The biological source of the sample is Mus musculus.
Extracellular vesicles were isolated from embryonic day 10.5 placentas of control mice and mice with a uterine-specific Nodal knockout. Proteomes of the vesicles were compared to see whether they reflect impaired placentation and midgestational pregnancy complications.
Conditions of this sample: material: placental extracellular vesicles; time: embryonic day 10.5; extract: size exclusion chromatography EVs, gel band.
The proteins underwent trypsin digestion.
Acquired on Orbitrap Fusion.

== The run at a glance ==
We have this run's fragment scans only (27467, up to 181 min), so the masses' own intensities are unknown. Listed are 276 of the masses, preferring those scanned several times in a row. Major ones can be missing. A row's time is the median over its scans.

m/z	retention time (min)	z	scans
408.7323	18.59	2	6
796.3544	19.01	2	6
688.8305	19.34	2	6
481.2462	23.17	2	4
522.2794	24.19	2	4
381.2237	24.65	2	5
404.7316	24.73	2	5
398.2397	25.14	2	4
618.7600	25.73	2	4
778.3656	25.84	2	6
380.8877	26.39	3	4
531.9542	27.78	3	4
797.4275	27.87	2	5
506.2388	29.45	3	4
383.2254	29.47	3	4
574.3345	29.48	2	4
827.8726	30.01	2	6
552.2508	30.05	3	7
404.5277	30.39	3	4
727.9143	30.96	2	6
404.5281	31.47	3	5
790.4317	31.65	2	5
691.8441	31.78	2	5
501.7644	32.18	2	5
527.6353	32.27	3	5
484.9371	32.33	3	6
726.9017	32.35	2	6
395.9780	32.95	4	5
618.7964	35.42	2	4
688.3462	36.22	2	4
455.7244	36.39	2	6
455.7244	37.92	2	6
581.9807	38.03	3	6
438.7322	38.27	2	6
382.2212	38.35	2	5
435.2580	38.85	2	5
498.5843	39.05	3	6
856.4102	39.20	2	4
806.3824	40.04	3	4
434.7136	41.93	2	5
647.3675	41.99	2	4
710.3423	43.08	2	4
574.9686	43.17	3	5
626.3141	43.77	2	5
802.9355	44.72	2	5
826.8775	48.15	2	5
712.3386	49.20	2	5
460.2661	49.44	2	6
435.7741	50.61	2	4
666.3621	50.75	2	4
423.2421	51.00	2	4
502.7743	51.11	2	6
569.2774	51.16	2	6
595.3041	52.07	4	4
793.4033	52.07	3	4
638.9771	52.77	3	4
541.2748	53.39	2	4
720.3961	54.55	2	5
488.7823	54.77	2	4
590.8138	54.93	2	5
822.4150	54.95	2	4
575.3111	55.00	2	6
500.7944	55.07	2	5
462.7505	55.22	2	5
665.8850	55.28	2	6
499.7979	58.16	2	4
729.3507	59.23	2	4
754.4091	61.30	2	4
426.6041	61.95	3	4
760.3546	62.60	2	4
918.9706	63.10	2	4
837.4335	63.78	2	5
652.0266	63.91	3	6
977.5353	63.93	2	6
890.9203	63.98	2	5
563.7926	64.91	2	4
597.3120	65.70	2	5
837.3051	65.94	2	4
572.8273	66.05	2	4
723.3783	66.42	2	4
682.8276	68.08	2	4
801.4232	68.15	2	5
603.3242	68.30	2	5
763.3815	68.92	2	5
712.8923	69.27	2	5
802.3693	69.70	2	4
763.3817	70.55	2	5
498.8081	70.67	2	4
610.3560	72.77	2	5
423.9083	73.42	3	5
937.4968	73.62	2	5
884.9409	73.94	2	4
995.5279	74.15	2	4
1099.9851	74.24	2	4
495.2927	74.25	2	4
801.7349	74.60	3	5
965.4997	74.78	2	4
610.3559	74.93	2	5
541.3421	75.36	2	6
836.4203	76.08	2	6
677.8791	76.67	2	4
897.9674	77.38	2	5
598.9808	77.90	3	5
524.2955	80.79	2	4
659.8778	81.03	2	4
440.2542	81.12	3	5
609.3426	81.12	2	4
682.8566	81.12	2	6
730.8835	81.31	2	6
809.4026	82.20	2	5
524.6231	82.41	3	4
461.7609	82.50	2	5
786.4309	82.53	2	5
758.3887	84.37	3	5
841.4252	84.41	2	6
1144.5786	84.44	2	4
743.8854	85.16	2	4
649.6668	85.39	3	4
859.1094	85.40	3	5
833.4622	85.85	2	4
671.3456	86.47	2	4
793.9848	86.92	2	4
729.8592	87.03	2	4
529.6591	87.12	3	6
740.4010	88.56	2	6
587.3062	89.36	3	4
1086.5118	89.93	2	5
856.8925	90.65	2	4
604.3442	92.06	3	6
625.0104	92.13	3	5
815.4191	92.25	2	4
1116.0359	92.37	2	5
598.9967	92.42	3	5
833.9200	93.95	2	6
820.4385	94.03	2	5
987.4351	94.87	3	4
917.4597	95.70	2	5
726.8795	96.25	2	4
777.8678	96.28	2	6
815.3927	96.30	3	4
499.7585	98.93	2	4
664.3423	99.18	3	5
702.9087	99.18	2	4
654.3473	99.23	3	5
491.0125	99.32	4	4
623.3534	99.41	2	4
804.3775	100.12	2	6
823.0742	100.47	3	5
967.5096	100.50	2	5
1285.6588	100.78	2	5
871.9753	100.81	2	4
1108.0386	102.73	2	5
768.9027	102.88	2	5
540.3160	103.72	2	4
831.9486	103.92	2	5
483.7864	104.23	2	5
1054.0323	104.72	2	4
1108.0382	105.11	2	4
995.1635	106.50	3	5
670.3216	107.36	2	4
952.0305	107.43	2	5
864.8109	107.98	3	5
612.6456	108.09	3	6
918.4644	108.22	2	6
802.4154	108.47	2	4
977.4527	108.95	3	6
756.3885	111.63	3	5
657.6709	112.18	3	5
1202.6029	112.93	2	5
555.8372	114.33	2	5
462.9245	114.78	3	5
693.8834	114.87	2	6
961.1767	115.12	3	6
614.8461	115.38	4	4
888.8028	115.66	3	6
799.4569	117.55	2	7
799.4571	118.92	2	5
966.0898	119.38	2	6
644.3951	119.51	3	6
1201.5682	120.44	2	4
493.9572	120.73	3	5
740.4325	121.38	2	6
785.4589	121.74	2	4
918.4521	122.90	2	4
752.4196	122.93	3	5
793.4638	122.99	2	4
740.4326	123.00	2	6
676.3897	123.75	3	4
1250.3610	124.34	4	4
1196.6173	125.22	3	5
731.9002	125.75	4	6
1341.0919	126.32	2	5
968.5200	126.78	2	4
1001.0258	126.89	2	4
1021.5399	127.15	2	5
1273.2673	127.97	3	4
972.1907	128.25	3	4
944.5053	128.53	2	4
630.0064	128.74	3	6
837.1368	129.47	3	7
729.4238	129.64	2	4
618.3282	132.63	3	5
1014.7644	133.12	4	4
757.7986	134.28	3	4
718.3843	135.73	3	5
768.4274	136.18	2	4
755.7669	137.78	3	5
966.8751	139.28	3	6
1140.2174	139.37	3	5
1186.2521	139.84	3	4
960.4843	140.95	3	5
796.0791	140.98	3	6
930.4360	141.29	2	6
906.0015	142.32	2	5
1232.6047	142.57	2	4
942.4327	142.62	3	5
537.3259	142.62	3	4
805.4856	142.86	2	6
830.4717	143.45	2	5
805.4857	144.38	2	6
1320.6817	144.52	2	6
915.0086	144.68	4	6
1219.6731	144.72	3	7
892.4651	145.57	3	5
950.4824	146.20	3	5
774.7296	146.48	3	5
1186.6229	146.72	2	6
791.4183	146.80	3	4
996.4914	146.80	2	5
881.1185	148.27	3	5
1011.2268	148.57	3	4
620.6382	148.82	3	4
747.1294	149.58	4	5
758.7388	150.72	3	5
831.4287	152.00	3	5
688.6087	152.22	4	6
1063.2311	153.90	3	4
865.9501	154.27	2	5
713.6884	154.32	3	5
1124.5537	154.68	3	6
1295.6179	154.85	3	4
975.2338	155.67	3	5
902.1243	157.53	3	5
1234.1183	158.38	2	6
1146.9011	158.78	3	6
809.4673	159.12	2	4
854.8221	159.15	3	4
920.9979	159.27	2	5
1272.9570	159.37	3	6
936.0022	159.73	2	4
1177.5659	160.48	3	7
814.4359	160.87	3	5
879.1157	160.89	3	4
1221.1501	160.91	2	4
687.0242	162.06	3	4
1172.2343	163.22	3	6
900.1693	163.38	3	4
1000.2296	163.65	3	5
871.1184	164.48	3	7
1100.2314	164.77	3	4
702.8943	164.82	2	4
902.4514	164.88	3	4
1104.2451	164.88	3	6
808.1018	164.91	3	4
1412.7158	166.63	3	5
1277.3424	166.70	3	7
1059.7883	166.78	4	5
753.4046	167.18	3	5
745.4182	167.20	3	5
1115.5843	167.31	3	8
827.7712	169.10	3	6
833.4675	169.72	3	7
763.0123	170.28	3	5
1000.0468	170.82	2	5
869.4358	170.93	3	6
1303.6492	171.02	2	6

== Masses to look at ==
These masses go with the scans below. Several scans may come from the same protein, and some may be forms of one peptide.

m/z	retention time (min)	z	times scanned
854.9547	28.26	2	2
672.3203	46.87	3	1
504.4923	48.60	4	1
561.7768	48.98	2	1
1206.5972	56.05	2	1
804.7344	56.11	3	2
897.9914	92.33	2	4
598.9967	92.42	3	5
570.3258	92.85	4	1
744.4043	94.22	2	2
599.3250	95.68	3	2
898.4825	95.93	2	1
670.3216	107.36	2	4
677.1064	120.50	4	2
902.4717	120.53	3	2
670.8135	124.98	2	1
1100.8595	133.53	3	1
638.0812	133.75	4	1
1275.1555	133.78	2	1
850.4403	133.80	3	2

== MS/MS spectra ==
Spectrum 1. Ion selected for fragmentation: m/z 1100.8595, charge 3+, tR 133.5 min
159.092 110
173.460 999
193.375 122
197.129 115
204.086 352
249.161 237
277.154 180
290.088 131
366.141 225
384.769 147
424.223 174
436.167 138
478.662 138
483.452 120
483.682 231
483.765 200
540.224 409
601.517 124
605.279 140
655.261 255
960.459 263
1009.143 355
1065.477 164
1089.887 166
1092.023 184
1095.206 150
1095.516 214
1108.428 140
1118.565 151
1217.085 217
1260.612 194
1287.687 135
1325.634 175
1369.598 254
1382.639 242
Candidate sequences:
1. YIFIDESHITQALTWLSQQQKDN[+0.9840]GC[+58.0055]FR	90%
Protein: Alpha-2-macroglobulin-P (A2m, Q6GQT1)
Peak labels:
y4: 540.224
y5: 655.261
y11: 1369.598
y23^2: 1382.639
a2: 249.161
y20^2: 1217.085
y21^2: 1260.612
y18^2: 1092.023
b2: 277.154
b3: 424.223
b9: 1118.565
precursor-NH3^3: 1095.206
imm W: 159.092

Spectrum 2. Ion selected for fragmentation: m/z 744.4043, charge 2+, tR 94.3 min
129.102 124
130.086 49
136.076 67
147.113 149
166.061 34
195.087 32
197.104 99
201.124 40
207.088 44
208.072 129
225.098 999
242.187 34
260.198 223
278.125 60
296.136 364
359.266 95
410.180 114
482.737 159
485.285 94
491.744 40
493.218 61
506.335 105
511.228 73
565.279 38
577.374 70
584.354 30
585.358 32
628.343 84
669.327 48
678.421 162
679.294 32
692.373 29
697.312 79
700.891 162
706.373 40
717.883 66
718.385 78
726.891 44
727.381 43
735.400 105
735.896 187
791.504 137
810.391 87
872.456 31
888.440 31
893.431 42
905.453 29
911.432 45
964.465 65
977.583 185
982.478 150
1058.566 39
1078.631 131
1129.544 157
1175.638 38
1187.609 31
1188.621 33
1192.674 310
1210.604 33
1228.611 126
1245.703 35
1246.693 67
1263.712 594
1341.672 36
Candidate sequences:
1. SHANTWLTAFVLK	99%
Protein: Alpha-2-macroglobulin-P (A2m, Q6GQT1)
Peak labels:
b2: 225.098
y11: 1263.712
b3: 296.136
y10: 1192.674
y2: 260.198
precursor-NH3^2: 735.896
y8: 977.583
y6: 678.421
y12^2: 700.891
b9-H2O^2: 482.737
b10: 1129.544
b9: 982.478
y1: 147.113
y7: 791.504
y9: 1078.631
b11: 1228.611
y1-H2O: 129.102
b4: 410.180
y4: 506.335
precursor-H2O^2: 735.400
a2: 197.104
y3: 359.266
b7: 810.391
b6: 697.312
b5: 511.228
y5: 577.374
y11-NH3: 1246.693
b9-H2O: 964.465
b5-H2O: 493.218
b3-H2O: 278.125
y1-NH3: 130.086
b8: 911.432
b2-H2O: 207.088
b8-H2O: 893.431
b9^2: 491.744
b10^2: 565.279
y11-H2O: 1245.703
y2-H2O: 242.187
b11-H2O: 1210.604
b6-H2O: 679.294
y12-NH3^2: 692.373

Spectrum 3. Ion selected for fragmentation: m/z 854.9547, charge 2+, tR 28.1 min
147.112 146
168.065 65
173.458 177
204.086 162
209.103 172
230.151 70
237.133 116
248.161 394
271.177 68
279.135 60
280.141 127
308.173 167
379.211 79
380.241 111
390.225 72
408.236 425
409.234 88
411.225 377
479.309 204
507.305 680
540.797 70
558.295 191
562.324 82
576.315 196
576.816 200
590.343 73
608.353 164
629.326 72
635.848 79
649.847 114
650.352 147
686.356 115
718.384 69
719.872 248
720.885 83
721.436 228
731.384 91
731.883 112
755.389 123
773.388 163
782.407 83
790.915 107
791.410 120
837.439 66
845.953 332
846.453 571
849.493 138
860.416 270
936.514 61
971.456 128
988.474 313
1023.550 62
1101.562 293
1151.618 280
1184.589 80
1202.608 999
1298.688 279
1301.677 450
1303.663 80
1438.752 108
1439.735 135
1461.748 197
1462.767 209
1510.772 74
Candidate sequences:
1. KAAHVTIQSSGAFYTK	99%
Protein: Alpha-2-macroglobulin-P (A2m, Q6GQT1)
Peak labels:
y11: 1202.608
b5: 507.305
precursor-NH3^2: 846.453
y12: 1301.677
b4: 408.236
y2: 248.161
y3: 411.225
precursor-H2O^2: 845.953
y9: 988.474
y10: 1101.562
b12: 1151.618
b13: 1298.688
y8: 860.416
y13^2: 719.872
b7: 721.436
b14 M+1: 1462.767
a5: 479.309
b12^2 M+1: 576.816
b14: 1461.748
b12^2: 576.315
y4: 558.295
internal AH: 209.103
internal AHV: 308.173
b6: 608.353
y7: 773.388
b13^2 M+1: 650.352
y1: 147.112
b8: 849.493
y13 M+1: 1439.735
y9-NH3: 971.456
internal AAH: 280.141
y14^2: 755.389
y15^2 M+1: 791.410
internal HV: 237.133
y6: 686.356
b13^2: 649.847
b14^2 M+1: 731.883
a4: 380.241
y13: 1438.752
y15^2: 790.915
b14^2: 731.384
b4 M+1: 409.234
y11-H2O: 1184.589
internal AAHV: 379.211
b6-H2O: 590.343
b4-H2O: 390.225
y5: 629.326
y2-H2O: 230.151
b11^2: 540.797
b3: 271.177
b10: 1023.550

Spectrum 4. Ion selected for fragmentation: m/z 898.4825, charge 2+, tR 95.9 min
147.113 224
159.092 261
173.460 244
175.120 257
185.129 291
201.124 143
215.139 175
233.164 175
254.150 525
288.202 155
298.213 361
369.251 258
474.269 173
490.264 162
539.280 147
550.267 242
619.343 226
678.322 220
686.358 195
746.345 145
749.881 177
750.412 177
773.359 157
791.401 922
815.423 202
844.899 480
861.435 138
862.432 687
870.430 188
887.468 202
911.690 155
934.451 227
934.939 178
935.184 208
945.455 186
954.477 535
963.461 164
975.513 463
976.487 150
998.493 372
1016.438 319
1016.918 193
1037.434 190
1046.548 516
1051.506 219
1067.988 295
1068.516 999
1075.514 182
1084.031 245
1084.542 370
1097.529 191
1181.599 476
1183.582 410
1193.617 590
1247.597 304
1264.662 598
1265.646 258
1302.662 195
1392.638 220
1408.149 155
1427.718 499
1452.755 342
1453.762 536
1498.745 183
Candidate sequences:
1. ALLAYAFALAGN[+0.9840]QDTKK	95%
Protein: Alpha-2-macroglobulin-P (A2m, Q6GQT1)
Peak labels:
y8: 862.432
y12: 1264.662
y11: 1193.617
y10: 1046.548
y13: 1427.718
y9: 975.513
b3: 298.213
b2: 185.129
y12 M+1: 1265.646
b4: 369.251
y5: 619.343
y1: 147.113
y14: 1498.745
y14^2: 749.881
b7: 750.412

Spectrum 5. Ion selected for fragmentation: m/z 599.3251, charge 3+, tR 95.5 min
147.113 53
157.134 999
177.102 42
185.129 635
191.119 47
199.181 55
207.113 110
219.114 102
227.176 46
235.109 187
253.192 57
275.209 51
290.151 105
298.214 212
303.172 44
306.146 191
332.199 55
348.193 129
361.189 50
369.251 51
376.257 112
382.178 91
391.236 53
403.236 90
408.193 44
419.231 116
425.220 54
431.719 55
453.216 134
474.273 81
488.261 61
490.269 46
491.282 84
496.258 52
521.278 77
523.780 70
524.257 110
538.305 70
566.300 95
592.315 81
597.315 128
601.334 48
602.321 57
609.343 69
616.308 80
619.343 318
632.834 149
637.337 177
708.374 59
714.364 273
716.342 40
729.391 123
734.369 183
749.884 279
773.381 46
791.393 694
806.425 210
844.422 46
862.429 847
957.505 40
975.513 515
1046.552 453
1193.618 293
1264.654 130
Same neutral mass as scan 4, at another charge and at about the same time. Recurring here: that scan's y1, y5, y8, y9, y10, y11, y12 and y14^2.
Candidate sequences:
1. ALLAYAFALAGN[+0.9840]QDTKK	99%
Protein: Alpha-2-macroglobulin-P (A2m, Q6GQT1)
Peak labels:
a2: 157.134
y8: 862.429
y7: 791.393
b2: 185.129
y9: 975.513
y10: 1046.552
y5: 619.343
y11: 1193.618
y14^2: 749.884
y13^2: 714.364
b3: 298.214
y15^2: 806.425
internal AYA: 306.146
internal AY: 235.109
y6: 734.369
y12^2: 632.834
internal AYAF: 453.216
y12: 1264.654
internal LAY: 348.193
y11^2: 597.315
internal LAYA: 419.231
y3: 376.257
internal AY-CO: 207.113
internal AFA: 290.151
internal AF: 219.114
internal YAF: 382.178
internal AFAL: 403.236
y4: 491.282
y10^2: 523.780
y9^2: 488.261
y5-NH3: 602.321
internal LL-CO: 199.181
y8^2: 431.719
internal FAL: 332.199
y1: 147.113
b4: 369.251
y2: 275.209
y5-H2O: 601.334
internal AF-CO: 191.119
internal LL: 227.176
y7-H2O: 773.381
y8-H2O: 844.422
y9-H2O: 957.505

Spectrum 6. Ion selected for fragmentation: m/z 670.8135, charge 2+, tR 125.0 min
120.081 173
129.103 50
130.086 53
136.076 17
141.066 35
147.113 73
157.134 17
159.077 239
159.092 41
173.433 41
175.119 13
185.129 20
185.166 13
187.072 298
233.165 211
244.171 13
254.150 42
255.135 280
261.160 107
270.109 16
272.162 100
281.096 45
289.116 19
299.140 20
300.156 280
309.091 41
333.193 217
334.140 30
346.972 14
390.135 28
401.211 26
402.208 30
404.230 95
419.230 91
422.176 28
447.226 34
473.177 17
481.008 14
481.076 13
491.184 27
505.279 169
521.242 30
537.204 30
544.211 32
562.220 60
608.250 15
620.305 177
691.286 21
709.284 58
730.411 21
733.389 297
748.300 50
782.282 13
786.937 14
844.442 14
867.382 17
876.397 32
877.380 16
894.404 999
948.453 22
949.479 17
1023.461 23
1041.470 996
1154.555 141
Candidate sequences:
1. N[+0.9840]ALFC[+58.0055]LDTAWK	90%
Protein: Alpha-2-macroglobulin-P (A2m, Q6GQT1)
Peak labels:
y7: 894.404
y8: 1041.470
b2: 187.072
y6: 733.389
b3: 300.156
a2: 159.077
y2: 333.193
internal LF-CO: 233.165
y5: 620.305
imm F: 120.081
y4: 505.279
y9: 1154.555
internal LF: 261.160
a3: 272.162
y3: 404.230
a4: 419.230
y1: 147.113
y1-NH3: 130.086
y1-H2O: 129.103
internal FC[+58.0055]-CO: 281.096
internal FC[+58.0055]: 309.091
imm W: 159.092
b4: 447.226
y7-H2O: 876.397
y8^2: 521.242
internal FC[+58.0055]LD: 537.204
internal LFC[+58.0055]: 422.176
internal C[+58.0055]LD: 390.135
internal C[+58.0055]LDT: 491.184
y8-H2O: 1023.461
internal AL: 185.129
internal AL-CO: 157.134
y7-NH3: 877.380

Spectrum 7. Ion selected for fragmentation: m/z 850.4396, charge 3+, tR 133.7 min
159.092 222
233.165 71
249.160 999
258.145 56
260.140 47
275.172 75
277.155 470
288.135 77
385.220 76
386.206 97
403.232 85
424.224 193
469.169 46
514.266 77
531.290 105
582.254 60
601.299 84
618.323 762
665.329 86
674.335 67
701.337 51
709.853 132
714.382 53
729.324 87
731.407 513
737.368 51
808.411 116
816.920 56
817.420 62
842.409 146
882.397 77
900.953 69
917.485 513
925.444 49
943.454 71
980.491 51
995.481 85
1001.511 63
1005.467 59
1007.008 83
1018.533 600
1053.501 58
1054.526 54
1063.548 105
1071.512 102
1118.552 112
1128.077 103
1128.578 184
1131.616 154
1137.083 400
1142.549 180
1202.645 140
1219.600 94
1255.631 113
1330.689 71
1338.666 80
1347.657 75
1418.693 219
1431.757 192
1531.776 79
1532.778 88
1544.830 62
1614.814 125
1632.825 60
Compared with scan 1, this peptide measures about 751.26 Da lighter. Recurring here: scan 1's b2, b3 and b9. Moved by the same mass, divided by the ion's charge: scan 1's y23^2 to 1007.008 (y17^2 here).
Candidate sequences:
1. YIFIDESHITQALTWLSQQQK	99%
Protein: Alpha-2-macroglobulin-P (A2m, Q6GQT1)
Peak labels:
a2: 249.160
y5: 618.323
y8: 1018.533
y7: 917.485
y6: 731.407
b2: 277.155
y19^2: 1137.083
imm W: 159.092
b12: 1418.693
b3: 424.224
y12: 1431.757
y19-NH3^2: 1128.578
y9: 1131.616
y10: 1202.645
b12^2: 709.853
b14-H2O: 1614.814
b14-NH3^2: 808.411
b9: 1118.552
y4: 531.290
y18^2: 1063.548
y19-H2O^2: 1128.077
y3-NH3: 386.206
b10: 1219.600
b13 M+1: 1532.778
b11-H2O^2: 665.329
y3: 403.232
y5-NH3: 601.299
y17^2: 1007.008
b13: 1531.776
y4-NH3: 514.266
internal TW: 288.135
y3-H2O: 385.220
y2: 275.172
b11: 1347.657
b15-H2O^2: 900.953
b11^2: 674.335
y8-NH3: 1001.511
y13: 1544.830
b14^2 M+1: 817.420
b14: 1632.825
b8: 1005.467
y2-NH3: 258.145
b14^2: 816.920
y6-NH3: 714.382
b12-NH3^2: 701.337
internal TW-CO: 260.140
internal DESH: 469.169

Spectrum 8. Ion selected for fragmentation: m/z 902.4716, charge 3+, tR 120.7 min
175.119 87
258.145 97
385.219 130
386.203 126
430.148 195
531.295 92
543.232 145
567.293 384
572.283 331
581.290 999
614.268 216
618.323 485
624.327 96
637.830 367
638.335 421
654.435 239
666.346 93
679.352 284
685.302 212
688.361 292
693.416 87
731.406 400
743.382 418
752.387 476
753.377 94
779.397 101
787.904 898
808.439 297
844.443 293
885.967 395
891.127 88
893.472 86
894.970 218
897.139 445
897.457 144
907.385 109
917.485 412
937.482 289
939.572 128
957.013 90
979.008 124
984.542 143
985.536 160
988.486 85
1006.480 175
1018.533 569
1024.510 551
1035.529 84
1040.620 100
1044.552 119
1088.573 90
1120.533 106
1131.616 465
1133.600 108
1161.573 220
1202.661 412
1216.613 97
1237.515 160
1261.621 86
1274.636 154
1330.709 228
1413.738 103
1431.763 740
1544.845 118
Compared with scan 7, this peptide measures about 156.10 Da heavier. The peaks in common include that scan's y5, y6, y7, y8, y9, y10, y12 and y13. Shifted by that mass, divided by the ion's charge: scan 7's b8 to 1161.573 (b9 here), b11^2 to 752.387 (b12^2 here), b12^2 to 787.904 (b13^2 here), b14^2 to 894.970 (b15^2 here).
Candidate sequences:
1. RYIFIDESHITQALTWLSQQQK	99%
Protein: Alpha-2-macroglobulin-P (A2m, Q6GQT1)
Peak labels:
b9^2: 581.290
b13^2: 787.904
y12: 1431.763
y8: 1018.533
b8: 1024.510
y5: 618.323
b12^2: 752.387
y9: 1131.616
b10^2 M+1: 638.335
b12-H2O^2: 743.382
y7: 917.485
y10: 1202.661
y6: 731.406
b15-H2O^2: 885.967
b10^2: 637.830
b9-H2O^2: 572.283
b6: 808.439
b14^2: 844.443
b11^2: 688.361
b7: 937.482
b11-H2O^2: 679.352
y11: 1330.709
b9: 1161.573
b15^2: 894.970
y3-H2O: 385.219
y3-NH3: 386.203
b16-H2O^2: 979.008
b17^2: 1044.552
y13: 1544.845
y12-H2O: 1413.738
b13-NH3^2: 779.397
y2-NH3: 258.145
y4: 531.295
b5: 693.416

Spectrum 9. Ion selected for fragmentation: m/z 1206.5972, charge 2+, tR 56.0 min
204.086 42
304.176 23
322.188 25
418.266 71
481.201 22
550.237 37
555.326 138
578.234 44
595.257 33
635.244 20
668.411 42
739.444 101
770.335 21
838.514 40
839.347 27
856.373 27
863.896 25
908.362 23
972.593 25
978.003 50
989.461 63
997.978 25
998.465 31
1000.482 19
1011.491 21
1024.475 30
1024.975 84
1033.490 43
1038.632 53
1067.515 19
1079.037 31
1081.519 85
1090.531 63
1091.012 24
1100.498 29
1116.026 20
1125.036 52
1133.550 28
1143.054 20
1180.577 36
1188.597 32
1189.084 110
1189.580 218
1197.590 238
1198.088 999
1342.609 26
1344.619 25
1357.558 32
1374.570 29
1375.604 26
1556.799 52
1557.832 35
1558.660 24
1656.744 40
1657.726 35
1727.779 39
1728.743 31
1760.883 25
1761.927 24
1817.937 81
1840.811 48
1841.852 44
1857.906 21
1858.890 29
Candidate sequences:
1. QQNSHGGFSSTQDTVVALHALSK	99%
Protein: Alpha-2-macroglobulin-P (A2m, Q6GQT1)
Peak labels:
precursor-NH3^2: 1198.088
precursor-H2O^2: 1197.590
y5: 555.326
y7: 739.444
b21-NH3^2: 1081.519
b20-NH3^2: 1024.975
y18: 1817.937
y4: 418.266
b19-NH3^2: 989.461
y10: 1038.632
b22-NH3^2: 1125.036
y19^2: 978.003
b5-NH3: 578.234
b20^2: 1033.490
y6: 668.411
b16-NH3: 1656.744
y8: 838.514
b17-NH3: 1727.779
b16-NH3 M+1: 1657.726
b5: 595.257
b13-NH3: 1357.558
b19^2 M+1: 998.465
b20-H2O^2: 1024.475
b13: 1374.570
b22^2: 1133.550
b8-NH3: 839.347
b8: 856.373
b19^2: 997.978
internal ALH: 322.188
b17-H2O^2: 863.896
b6-NH3: 635.244

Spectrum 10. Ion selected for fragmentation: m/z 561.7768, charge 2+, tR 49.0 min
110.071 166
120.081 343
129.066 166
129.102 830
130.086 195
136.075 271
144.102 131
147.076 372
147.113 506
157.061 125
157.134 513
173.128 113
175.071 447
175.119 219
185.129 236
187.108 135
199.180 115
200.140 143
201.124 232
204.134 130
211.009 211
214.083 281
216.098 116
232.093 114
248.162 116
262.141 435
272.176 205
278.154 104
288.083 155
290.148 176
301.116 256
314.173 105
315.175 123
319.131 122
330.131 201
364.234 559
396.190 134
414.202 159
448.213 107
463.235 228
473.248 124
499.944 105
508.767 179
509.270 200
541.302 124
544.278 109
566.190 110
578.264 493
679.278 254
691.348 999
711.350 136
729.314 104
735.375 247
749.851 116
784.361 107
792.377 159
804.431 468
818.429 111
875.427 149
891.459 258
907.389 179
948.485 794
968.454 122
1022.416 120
Candidate sequences:
1. SSGSLLN[+0.9840]NAMK	95%
Protein: Alpha-2-macroglobulin-P (A2m, Q6GQT1)
Peak labels:
y6: 691.348
y1-H2O: 129.102
y9: 948.485
y1: 147.113
y5: 578.264
y7: 804.431
b2: 175.071
a2: 147.076
b3-H2O: 214.083
y8: 891.459
b4-H2O: 301.116
internal SL: 201.124
y4: 463.235
y1-NH3: 130.086
b5-H2O: 414.202
b2-H2O: 157.061
b3: 232.093
internal SL-CO: 173.128
y2: 278.154

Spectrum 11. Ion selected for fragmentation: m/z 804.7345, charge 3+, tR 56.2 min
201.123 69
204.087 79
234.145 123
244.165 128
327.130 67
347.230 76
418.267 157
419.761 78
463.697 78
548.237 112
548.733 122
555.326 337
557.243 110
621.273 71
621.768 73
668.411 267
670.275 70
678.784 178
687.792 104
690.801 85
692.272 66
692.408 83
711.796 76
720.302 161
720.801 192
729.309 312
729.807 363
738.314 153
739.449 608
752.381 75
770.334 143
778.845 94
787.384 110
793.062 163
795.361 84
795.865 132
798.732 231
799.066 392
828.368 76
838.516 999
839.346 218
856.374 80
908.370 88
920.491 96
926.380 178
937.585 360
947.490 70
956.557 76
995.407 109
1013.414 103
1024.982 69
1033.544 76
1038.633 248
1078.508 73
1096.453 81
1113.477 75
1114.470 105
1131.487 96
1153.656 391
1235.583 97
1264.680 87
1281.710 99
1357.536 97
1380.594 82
Same neutral mass as scan 9, at another charge and at about the same time. The peaks in common include that scan's b8, y4, y5, y6, y7, y8 and y10.
Candidate sequences:
1. QQNSHGGFSSTQDTVVALHALSK	99%
Protein: Alpha-2-macroglobulin-P (A2m, Q6GQT1)
Peak labels:
y8: 838.516
y7: 739.449
precursor-NH3^3: 799.066
y11: 1153.656
b14-H2O^2 M+1: 729.807
y9: 937.585
y5: 555.326
b14-H2O^2: 729.309
y6: 668.411
y10: 1038.633
precursor-H2O^3: 798.732
b8-NH3: 839.346
b13-H2O^2: 678.784
b9-NH3: 926.380
y4: 418.267
b14^2: 738.314
y2: 234.145
b11-H2O^2: 557.243
b13^2: 687.792
b10-NH3: 1013.414
y12: 1281.710
b13-NH3: 1357.536
b11: 1131.487
b15-H2O^2: 778.845
b8: 856.374
b9-NH3^2: 463.697
y8^2: 419.761
b16-H2O^2: 828.368
y3: 347.230
b11-H2O: 1113.477
b12-NH3^2: 621.768
b12-H2O^2: 621.273
b20-NH3^2: 1024.982
y4-NH3^2: 201.123
b7-NH3: 692.272

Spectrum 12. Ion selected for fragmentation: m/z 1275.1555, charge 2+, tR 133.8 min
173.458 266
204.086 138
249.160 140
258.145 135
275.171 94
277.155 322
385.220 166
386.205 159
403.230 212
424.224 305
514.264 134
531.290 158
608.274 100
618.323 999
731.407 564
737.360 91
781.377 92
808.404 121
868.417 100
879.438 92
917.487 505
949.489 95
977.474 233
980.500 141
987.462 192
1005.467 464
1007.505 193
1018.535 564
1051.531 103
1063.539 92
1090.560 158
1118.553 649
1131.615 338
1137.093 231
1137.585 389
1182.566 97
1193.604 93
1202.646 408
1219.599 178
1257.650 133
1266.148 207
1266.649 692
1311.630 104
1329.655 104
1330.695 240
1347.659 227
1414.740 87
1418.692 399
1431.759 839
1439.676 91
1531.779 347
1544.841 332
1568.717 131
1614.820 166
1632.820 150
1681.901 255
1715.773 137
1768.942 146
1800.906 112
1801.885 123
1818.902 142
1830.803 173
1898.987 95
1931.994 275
Same neutral mass as scan 7, in a different charge state and at about the same time. The peaks in common include scan 7's y7, y8, y9, y10, y12, y13, y18^2 and y19^2.
Candidate sequences:
1. YIFIDESHITQALTWLSQQQK	99%
Protein: Alpha-2-macroglobulin-P (A2m, Q6GQT1)
Peak labels:
y5: 618.323
y12: 1431.759
precursor-NH3^2: 1266.649
b9: 1118.553
y6: 731.407
y8: 1018.535
y7: 917.487
b8: 1005.467
y10: 1202.646
b12: 1418.692
y19^2 M+1: 1137.585
b13: 1531.779
y9: 1131.615
y13: 1544.841
b2: 277.155
b3: 424.224
b16: 1931.994
y14: 1681.901
y11: 1330.695
a8: 977.474
y19^2: 1137.093
b11: 1347.659
y3: 403.230
precursor-H2O^2: 1266.148
b8-H2O: 987.462
b10: 1219.599
y3-H2O: 385.220
b14-H2O: 1614.820
y3-NH3: 386.205
a9: 1090.560
y4: 531.290
b14: 1632.820
y15: 1768.942
b15: 1818.902
a2: 249.160
y2-NH3: 258.145
y4-NH3: 514.264
b15-NH3: 1801.885
b14-NH3^2: 808.404
b15-H2O: 1800.906
b11-H2O: 1329.655
b7: 868.417
y16^2: 949.489
y2: 275.171
b6: 781.377
y18^2: 1063.539
y12-NH3: 1414.740

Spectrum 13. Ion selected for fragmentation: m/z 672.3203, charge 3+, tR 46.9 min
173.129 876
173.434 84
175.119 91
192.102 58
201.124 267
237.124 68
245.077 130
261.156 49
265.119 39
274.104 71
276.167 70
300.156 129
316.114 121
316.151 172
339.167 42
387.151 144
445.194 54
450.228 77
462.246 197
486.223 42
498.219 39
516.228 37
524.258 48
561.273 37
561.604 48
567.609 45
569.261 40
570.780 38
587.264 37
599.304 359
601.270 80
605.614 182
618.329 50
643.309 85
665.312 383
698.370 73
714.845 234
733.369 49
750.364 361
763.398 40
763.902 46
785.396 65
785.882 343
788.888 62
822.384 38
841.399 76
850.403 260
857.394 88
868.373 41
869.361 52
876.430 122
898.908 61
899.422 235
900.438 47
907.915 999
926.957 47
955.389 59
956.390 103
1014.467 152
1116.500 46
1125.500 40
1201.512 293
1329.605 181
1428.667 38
Candidate sequences:
1. SLDEEAVKEDNSVHWTR	95%
2. SLDEAEVKEDNSVHWTR	5%
Protein: Alpha-2-macroglobulin-P (A2m, Q6GQT1)
Peak labels (first sequence):
y15^2: 907.915
a2: 173.129
y4: 599.304
y13^2: 785.882
b2: 201.124
y14^2: 850.403
y3: 462.246
y15^3: 605.614
b3: 316.151
y8: 1014.467
internal DE: 245.077
y4^2: 300.156
y1: 175.119
y16^3: 643.309
y7^2: 450.228
y14-H2O^2: 841.399
y5: 698.370
y2: 276.167
y6: 785.396
y15-H2O^2: 898.908
b4: 445.194
internal VHWT: 524.258
b10: 1116.500
y9-H2O: 1125.500

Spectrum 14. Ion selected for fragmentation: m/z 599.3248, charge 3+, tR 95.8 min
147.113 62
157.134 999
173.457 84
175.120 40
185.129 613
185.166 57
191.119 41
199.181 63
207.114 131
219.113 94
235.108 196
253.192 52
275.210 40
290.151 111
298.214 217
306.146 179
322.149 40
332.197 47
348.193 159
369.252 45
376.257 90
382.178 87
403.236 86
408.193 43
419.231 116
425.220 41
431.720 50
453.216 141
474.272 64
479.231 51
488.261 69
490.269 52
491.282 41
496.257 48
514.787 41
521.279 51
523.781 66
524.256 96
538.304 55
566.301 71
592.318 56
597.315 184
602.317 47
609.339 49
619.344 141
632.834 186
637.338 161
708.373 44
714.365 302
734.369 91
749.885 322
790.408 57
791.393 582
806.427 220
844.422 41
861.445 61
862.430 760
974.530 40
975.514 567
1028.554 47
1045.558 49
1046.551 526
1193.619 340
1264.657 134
The same precursor as scan 5 and at about the same time. Shared peaks include that scan's y10^2, y11, y11^2, y12, y12^2, y13^2, y14^2 and y15^2.
Candidate sequences:
1. ALLAYAFALAGN[+0.9840]QDTKK	98%
Protein: Alpha-2-macroglobulin-P (A2m, Q6GQT1)
Peak labels:
a2: 157.134
y8: 862.430
b2: 185.129
y7: 791.393
y9: 975.514
y10: 1046.551
y11: 1193.619
y14^2: 749.885
y13^2: 714.365
y15^2: 806.427
b3: 298.214
internal AY: 235.108
y12^2: 632.834
y11^2: 597.315
internal AYA: 306.146
internal LAY: 348.193
internal AYAF: 453.216
y5: 619.344
y12: 1264.657
internal AY-CO: 207.114
internal LAYA: 419.231
internal AFA: 290.151
internal AF: 219.113
y6: 734.369
y3: 376.257
internal YAF: 382.178
internal AFAL: 403.236
y9^2: 488.261
y10^2: 523.781
y1: 147.113
y8^2: 431.720
internal FAL: 332.197
y5-NH3: 602.317
b4: 369.252
y8-H2O: 844.422
y4: 491.282
internal AF-CO: 191.119
y2: 275.210

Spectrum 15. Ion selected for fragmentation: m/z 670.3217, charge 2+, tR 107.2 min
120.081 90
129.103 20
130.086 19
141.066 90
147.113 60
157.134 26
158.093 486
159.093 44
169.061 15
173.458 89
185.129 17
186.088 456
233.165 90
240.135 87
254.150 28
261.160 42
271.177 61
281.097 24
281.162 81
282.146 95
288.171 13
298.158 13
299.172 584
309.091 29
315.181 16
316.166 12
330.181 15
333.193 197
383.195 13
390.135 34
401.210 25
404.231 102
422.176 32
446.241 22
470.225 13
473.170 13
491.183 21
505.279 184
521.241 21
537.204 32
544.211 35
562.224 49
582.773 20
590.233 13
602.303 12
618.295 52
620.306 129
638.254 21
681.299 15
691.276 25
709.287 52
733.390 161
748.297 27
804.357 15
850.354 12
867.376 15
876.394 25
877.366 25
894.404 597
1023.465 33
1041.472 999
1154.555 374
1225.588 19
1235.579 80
Relative to scan 6, this peptide measures about 0.98 Da lighter. Shared peaks include scan 6's y3, y4, y5, y6, y7, y8, y8^2 and y9. Shifted by that mass: scan 6's b2 to 186.088, b3 to 299.172, b4 to 446.241.
Candidate sequences:
1. NALFC[+58.0055]LDTAWK	90%
Protein: Alpha-2-macroglobulin-P (A2m, Q6GQT1)
Peak labels:
y8: 1041.472
y7: 894.404
b3: 299.172
a2: 158.093
b2: 186.088
y9: 1154.555
y2: 333.193
y4: 505.279
y6: 733.390
y5: 620.306
y3: 404.231
b3-NH3: 282.146
imm F: 120.081
internal LF-CO: 233.165
b3-H2O: 281.162
a3: 271.177
y1: 147.113
imm W: 159.093
internal LF: 261.160
internal C[+58.0055]LD: 390.135
y8-H2O: 1023.465
internal LFC[+58.0055]: 422.176
internal FC[+58.0055]LD: 537.204
internal FC[+58.0055]: 309.091
internal AL-CO: 157.134
y7-H2O: 876.394
internal LDTA: 401.210
internal FC[+58.0055]-CO: 281.097
b4: 446.241
internal C[+58.0055]LDT: 491.183
y8^2: 521.241
y1-H2O: 129.103
y1-NH3: 130.086
y10: 1225.588
internal AL: 185.129
y2-H2O: 315.181
b2-NH3: 169.061
b5-NH3: 590.233
y2-NH3: 316.166

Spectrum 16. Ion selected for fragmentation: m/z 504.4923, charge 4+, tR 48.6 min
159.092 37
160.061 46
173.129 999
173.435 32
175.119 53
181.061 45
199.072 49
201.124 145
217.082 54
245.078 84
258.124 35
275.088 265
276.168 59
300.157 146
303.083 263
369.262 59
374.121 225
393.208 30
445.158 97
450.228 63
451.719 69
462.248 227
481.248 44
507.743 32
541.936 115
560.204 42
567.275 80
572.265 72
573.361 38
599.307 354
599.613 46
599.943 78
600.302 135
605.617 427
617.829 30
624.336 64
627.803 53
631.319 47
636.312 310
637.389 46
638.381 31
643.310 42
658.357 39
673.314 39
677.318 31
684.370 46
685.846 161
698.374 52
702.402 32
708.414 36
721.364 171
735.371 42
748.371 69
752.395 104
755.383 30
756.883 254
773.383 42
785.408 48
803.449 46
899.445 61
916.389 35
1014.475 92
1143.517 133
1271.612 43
Same neutral mass as scan 13, at another charge, but 2 min later. Recurring here: that scan's y4, y4^2, y5, y6, y7^2, y8, y15^3 and y16^3.
Candidate sequences:
1. SLDEEAVKEDNSVHWTR	99%
Protein: Alpha-2-macroglobulin-P (A2m, Q6GQT1)
Peak labels:
a2: 173.129
y15^3: 605.617
y4: 599.307
y10^2: 636.312
y3: 462.248
internal DEE: 374.121
y12^2: 721.364
y11^2: 685.846
y4^2: 300.157
b2: 201.124
y4 M+1: 600.302
y9: 1143.517
internal DEEA: 445.158
y8: 1014.475
internal DE: 245.078
y14^3: 567.275
y9^2: 572.265
y7^2: 450.228
y7: 899.445
y2: 276.168
internal DE-CO: 217.082
y1: 175.119
y10-NH3^2: 627.803
y5: 698.374
y6: 785.408
y12^3: 481.248
y10: 1271.612
y16^3: 643.310
imm W: 159.092
y8^2: 507.743
y6^2: 393.208

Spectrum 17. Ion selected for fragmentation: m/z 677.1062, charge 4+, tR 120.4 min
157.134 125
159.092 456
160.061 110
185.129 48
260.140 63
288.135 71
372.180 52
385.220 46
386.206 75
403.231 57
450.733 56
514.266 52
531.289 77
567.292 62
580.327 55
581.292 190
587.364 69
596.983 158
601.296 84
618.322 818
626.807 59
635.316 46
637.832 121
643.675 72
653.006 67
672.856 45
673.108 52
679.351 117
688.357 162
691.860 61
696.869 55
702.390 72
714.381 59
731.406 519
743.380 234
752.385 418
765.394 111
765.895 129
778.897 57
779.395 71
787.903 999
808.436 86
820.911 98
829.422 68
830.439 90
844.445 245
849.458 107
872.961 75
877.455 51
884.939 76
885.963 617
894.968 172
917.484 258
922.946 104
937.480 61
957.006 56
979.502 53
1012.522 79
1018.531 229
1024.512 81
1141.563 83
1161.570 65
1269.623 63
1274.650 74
The same neutral mass as scan 8, in a different charge state and at about the same time. Recurring here: scan 8's b13^2, b14^2, b15^2, y4, y5, y6, y7 and y8.
Candidate sequences:
1. RYIFIDESHITQALTWLSQQQK	99%
Protein: Alpha-2-macroglobulin-P (A2m, Q6GQT1)
Peak labels:
b13^2: 787.903
y5: 618.322
b15-H2O^2: 885.963
y6: 731.406
imm W: 159.092
b12^2: 752.385
y7: 917.484
b14^2: 844.445
b12-H2O^2: 743.380
y8: 1018.531
b9^2: 581.292
b15^2: 894.968
b11^2: 688.357
b15^3: 596.983
internal AL-CO: 157.134
b10^2: 637.832
b11-H2O^2: 679.351
b6: 808.436
y5-NH3: 601.296
b8: 1024.512
y4: 531.289
y3-NH3: 386.206
b10: 1274.650
b13-NH3^2: 779.395
internal TW: 288.135
b9: 1161.570
internal TW-CO: 260.140
b7: 937.480
y6-NH3: 714.381
y3: 403.231
b13-H2O^2: 778.897
y7-NH3^2: 450.733
b4: 580.327
b16-NH3^2: 979.502
y4-NH3: 514.266
precursor-NH3^4 M+1: 673.108
internal AL: 185.129
y3-H2O: 385.220
precursor-NH3^4: 672.856

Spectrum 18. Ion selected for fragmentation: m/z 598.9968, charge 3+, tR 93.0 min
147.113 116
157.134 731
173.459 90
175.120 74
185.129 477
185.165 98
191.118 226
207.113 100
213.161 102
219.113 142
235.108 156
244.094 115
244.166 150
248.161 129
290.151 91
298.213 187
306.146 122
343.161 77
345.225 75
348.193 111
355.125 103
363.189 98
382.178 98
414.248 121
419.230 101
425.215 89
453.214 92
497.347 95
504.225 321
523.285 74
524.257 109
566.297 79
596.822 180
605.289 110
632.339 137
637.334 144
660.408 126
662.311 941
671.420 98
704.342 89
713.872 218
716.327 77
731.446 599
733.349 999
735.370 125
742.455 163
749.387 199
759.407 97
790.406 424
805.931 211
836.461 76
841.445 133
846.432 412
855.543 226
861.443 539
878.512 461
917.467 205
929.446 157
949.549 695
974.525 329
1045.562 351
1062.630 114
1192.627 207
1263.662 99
Compared with scan 4, this peptide measures about 0.98 Da lighter. Shared peaks include scan 4's b2, b3 and y1. Moved by the same mass: that scan's y8 to 861.443, y9 to 974.525, y10 to 1045.562, y11 to 1192.627, y12 to 1263.662.
Candidate sequences:
1. ALLAYAFALAGNQDTKK	98%
Protein: Alpha-2-macroglobulin-P (A2m, Q6GQT1)
Peak labels:
a2: 157.134
y8: 861.443
b2: 185.129
y7: 790.406
y10: 1045.562
y9: 974.525
y13^2: 713.872
y15^2: 805.931
y11: 1192.627
y14^2: 749.387
b3: 298.213
y11^2: 596.822
y12^2: 632.339
internal AYA: 306.146
y1: 147.113
internal LAY: 348.193
internal LAYA: 419.230
y12: 1263.662
internal YAF: 382.178
internal AYAF: 453.214
internal AFA: 290.151
y10^2: 523.285

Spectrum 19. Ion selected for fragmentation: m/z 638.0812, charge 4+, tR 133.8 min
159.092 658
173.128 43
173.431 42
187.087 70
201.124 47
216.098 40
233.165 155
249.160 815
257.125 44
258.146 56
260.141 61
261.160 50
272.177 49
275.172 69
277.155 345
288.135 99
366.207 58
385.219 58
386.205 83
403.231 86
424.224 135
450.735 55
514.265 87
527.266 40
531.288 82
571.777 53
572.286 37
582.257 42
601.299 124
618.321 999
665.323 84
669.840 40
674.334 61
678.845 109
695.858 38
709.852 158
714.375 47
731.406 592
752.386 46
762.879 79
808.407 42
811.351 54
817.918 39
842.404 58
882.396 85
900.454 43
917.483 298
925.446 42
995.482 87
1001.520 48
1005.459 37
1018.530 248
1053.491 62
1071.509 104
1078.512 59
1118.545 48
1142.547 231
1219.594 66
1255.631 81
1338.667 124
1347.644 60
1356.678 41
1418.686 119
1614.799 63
The same neutral mass as scan 12, in a different charge state and at about the same time. The peaks in common include scan 12's b12, y2, y3, y4, y5, y6, y7 and y8.
Candidate sequences:
1. YIFIDESHITQALTWLSQQQK	99%
Protein: Alpha-2-macroglobulin-P (A2m, Q6GQT1)
Peak labels:
y5: 618.321
a2: 249.160
imm W: 159.092
y6: 731.406
b2: 277.155
y7: 917.483
y8: 1018.530
b12^2: 709.852
internal IF-CO: 233.165
b3: 424.224
y5-NH3: 601.299
b12: 1418.686
internal TW: 288.135
y4-NH3: 514.265
y3: 403.231
b11-H2O^2: 665.323
y3-NH3: 386.205
y4: 531.288
y2: 275.172
b10: 1219.594
b14-H2O: 1614.799
internal TW-CO: 260.141
b11^2: 674.334
b11: 1347.644
y3-H2O: 385.219
y6^2: 366.207
y2-NH3: 258.146
y7-NH3^2: 450.735
internal IF: 261.160
b9: 1118.545
internal LS: 201.124
y6-NH3: 714.375
internal QQ: 257.125
y7-NH3: 900.454
internal LS-CO: 173.128
b14-NH3^2: 808.407
internal SQ: 216.098
b8: 1005.459

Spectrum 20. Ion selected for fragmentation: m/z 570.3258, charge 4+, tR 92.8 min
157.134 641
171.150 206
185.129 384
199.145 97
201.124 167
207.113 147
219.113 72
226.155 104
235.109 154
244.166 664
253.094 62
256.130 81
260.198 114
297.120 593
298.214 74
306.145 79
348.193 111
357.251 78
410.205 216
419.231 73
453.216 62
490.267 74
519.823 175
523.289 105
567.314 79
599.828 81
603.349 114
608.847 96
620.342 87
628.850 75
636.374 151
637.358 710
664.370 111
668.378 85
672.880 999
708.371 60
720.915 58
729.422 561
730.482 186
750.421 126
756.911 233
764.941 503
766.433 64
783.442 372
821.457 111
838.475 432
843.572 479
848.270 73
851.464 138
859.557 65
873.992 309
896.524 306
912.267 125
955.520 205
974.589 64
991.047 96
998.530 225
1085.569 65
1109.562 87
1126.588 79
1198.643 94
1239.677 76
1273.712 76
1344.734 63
Compared with scan 18, this peptide measures about 483.31 Da heavier. Shared peaks include that scan's b2 and b3. Shifted by that mass, divided by the ion's charge: that scan's y7 to 1273.712 (y11 here), y10^2 to 764.941 (y14^2 here), y11^2 to 838.475 (y15^2 here), y12^2 to 873.992 (y16^2 here), y13^2 to 955.520 (y17^2 here).
Candidate sequences:
1. ALLAYAFALAGNQDTKKEILK	99%
Protein: Alpha-2-macroglobulin-P (A2m, Q6GQT1)
Peak labels:
y12^2: 672.880
y11^2: 637.358
a2: 157.134
y13^2: 729.422
y14^2: 764.941
y15^2: 838.475
b2: 185.129
y16^2: 873.992
y17^2: 955.520
internal AY: 235.109
internal AY-CO: 207.113
b7: 750.421
b6: 603.349
y2: 260.198
y12-NH3^2: 664.370
b8: 821.457
internal LAY: 348.193
y10^2: 608.847
y18^2: 991.047
internal AYA: 306.145
y11: 1273.712
y11-NH3^2: 628.850
b3: 298.214
internal LAYA: 419.231
internal AF: 219.113
y7: 859.557
y8: 974.589
internal AYAF: 453.216
y13-NH3^2: 720.915

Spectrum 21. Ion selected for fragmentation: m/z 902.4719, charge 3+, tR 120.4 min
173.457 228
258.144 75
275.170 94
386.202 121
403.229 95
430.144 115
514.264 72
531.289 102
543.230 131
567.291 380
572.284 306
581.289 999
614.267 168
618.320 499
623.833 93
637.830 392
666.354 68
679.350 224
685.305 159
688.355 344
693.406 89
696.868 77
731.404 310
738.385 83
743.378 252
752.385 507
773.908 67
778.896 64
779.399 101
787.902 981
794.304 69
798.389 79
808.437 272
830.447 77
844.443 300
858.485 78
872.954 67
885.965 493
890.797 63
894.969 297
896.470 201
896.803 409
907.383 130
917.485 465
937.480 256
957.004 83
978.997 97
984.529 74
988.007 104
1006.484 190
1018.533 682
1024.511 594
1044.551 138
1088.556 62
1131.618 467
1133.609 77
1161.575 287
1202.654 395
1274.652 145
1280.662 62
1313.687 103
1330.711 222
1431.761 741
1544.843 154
Same precursor as scan 8 and at about the same time. Recurring here: that scan's y6, y7, y8, y9, y10, y11, y12 and y13.
Candidate sequences:
1. RYIFIDESHITQALTWLSQQQK	99%
Protein: Alpha-2-macroglobulin-P (A2m, Q6GQT1)
Peak labels:
b9^2: 581.289
b13^2: 787.902
y12: 1431.761
y8: 1018.533
b8: 1024.511
b12^2: 752.385
y5: 618.320
b15-H2O^2: 885.965
y9: 1131.618
y7: 917.485
precursor-NH3^3: 896.803
y10: 1202.654
b10^2: 637.830
b11^2: 688.355
y6: 731.404
b9-H2O^2: 572.284
b14^2: 844.443
b15^2: 894.969
b9: 1161.575
b6: 808.437
b7: 937.480
b12-H2O^2: 743.378
b11-H2O^2: 679.350
y11: 1330.711
precursor-H2O^3: 896.470
y13: 1544.843
b10: 1274.652
b17^2: 1044.551
y3-NH3: 386.202
b16^2: 988.007
y11-NH3: 1313.687
y4: 531.289
b13-H2O^2 M+1: 779.399
b16-H2O^2: 978.997
y3: 403.229
y2: 275.170
b5: 693.406
y2-NH3: 258.144
y4-NH3: 514.264
b13-H2O^2: 778.896

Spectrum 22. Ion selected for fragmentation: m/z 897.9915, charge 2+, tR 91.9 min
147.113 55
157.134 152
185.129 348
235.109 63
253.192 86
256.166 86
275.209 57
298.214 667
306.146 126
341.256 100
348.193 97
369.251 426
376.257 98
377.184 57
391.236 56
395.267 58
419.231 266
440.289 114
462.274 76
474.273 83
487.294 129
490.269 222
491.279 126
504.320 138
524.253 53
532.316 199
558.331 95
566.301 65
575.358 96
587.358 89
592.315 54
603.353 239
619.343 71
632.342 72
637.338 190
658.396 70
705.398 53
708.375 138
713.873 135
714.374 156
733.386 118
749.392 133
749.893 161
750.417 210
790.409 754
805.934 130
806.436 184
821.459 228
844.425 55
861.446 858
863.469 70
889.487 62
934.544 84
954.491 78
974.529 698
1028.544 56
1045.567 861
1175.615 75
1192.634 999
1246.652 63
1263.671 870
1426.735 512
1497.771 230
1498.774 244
The same neutral mass as scan 18, in a different charge state. Recurring here: that scan's y9, y10, y11, y12, y12^2, y13^2, y14^2 and y15^2.
Candidate sequences:
1. ALLAYAFALAGNQDTKK	99%
Protein: Alpha-2-macroglobulin-P (A2m, Q6GQT1)
Peak labels:
y11: 1192.634
y12: 1263.671
y10: 1045.567
y8: 861.446
y7: 790.409
y9: 974.529
b3: 298.214
y13: 1426.735
b4: 369.251
b2: 185.129
internal LAYA: 419.231
y14 M+1: 1498.774
b6: 603.353
y14: 1497.771
b8: 821.459
b7: 750.417
b5: 532.316
y15^2 M+1: 806.436
y14^2 M+1: 749.893
y13^2 M+1: 714.374
a2: 157.134
a5: 504.320
y13^2: 713.873
y14^2: 749.392
y15^2: 805.934
internal AYA: 306.146
y6: 733.386
a4: 341.256
y3: 376.257
internal LAY: 348.193
a6: 575.358
internal ALA: 256.166
b9: 934.544
y11-NH3: 1175.615
y12^2: 632.342
y5: 619.343
y12-NH3: 1246.652
internal AY: 235.109
precursor-NH3^2: 889.487
y2: 275.209
y10-NH3: 1028.544
y1: 147.113
y8-NH3: 844.425

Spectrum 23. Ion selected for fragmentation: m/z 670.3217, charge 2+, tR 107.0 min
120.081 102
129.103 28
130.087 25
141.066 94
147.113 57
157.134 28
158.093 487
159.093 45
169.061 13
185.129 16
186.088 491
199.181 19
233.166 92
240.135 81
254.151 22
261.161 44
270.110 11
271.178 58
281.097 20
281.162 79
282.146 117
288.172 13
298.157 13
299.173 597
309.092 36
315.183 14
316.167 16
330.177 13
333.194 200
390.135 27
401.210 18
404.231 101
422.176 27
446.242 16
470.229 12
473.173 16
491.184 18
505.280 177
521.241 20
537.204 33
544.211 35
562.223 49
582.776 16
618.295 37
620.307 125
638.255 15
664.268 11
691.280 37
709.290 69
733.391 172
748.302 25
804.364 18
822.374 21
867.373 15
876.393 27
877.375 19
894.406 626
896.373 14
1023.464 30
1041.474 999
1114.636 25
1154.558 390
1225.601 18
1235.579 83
Same precursor as scan 15 and at about the same time. Recurring here: scan 15's y4, y5, y6, y7, y8, y8^2, y9 and y10.
Candidate sequences:
1. NALFC[+58.0055]LDTAWK	90%
Protein: Alpha-2-macroglobulin-P (A2m, Q6GQT1)
Peak labels:
y8: 1041.474
y7: 894.406
b3: 299.173
b2: 186.088
a2: 158.093
y9: 1154.558
y2: 333.194
y4: 505.280
y6: 733.391
y5: 620.307
b3-NH3: 282.146
imm F: 120.081
y3: 404.231
internal LF-CO: 233.166
b3-H2O: 281.162
a3: 271.178
y1: 147.113
imm W: 159.093
internal LF: 261.161
internal FC[+58.0055]: 309.092
internal FC[+58.0055]LD: 537.204
y8-H2O: 1023.464
y1-H2O: 129.103
internal AL-CO: 157.134
internal C[+58.0055]LD: 390.135
y7-H2O: 876.393
internal LFC[+58.0055]: 422.176
y1-NH3: 130.087
internal FC[+58.0055]-CO: 281.097
y8^2: 521.241
y7-NH3: 877.375
internal LDTA: 401.210
y10: 1225.601
internal C[+58.0055]LDT: 491.184
internal AL: 185.129
y2-NH3: 316.167
b4: 446.242
y2-H2O: 315.183
b2-NH3: 169.061

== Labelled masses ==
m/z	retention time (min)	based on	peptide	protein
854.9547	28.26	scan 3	KAAHVTIQSSGAFYTK	A2m
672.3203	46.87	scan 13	SLDEEAVKEDNSVHWTR	A2m
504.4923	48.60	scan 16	SLDEEAVKEDNSVHWTR	A2m
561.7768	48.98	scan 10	SSGSLLN[+0.9840]NAMK	A2m
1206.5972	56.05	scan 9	QQNSHGGFSSTQDTVVALHALSK	A2m
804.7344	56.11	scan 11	QQNSHGGFSSTQDTVVALHALSK	A2m
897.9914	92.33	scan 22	ALLAYAFALAGNQDTKK	A2m
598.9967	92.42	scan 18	ALLAYAFALAGNQDTKK	A2m
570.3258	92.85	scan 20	ALLAYAFALAGNQDTKKEILK	A2m
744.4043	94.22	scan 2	SHANTWLTAFVLK	A2m
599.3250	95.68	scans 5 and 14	ALLAYAFALAGN[+0.9840]QDTKK	A2m
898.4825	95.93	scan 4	ALLAYAFALAGN[+0.9840]QDTKK	A2m
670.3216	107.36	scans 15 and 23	NALFC[+58.0055]LDTAWK	A2m
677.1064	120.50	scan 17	RYIFIDESHITQALTWLSQQQK	A2m
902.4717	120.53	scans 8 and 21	RYIFIDESHITQALTWLSQQQK	A2m
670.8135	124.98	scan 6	N[+0.9840]ALFC[+58.0055]LDTAWK	A2m
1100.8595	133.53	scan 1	YIFIDESHITQALTWLSQQQKDN[+0.9840]GC[+58.0055]FR	A2m
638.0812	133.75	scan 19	YIFIDESHITQALTWLSQQQK	A2m
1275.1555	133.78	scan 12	YIFIDESHITQALTWLSQQQK	A2m
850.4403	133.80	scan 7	YIFIDESHITQALTWLSQQQK	A2m

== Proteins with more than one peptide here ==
- Scans 1, 2, 3, 4, 5, 6, 7, 8, 9, 10, 11, 12, 13, 14, 15, 16, 17, 18, 19, 20, 21, 22 and 23: 11 peptides of Alpha-2-macroglobulin-P (A2m, Q6GQT1). These scans cover residues 1035-1047, 1054-1092, 1123-1133, 1148-1185, 1241-1263 and 1274-1289 of its 1474 residues.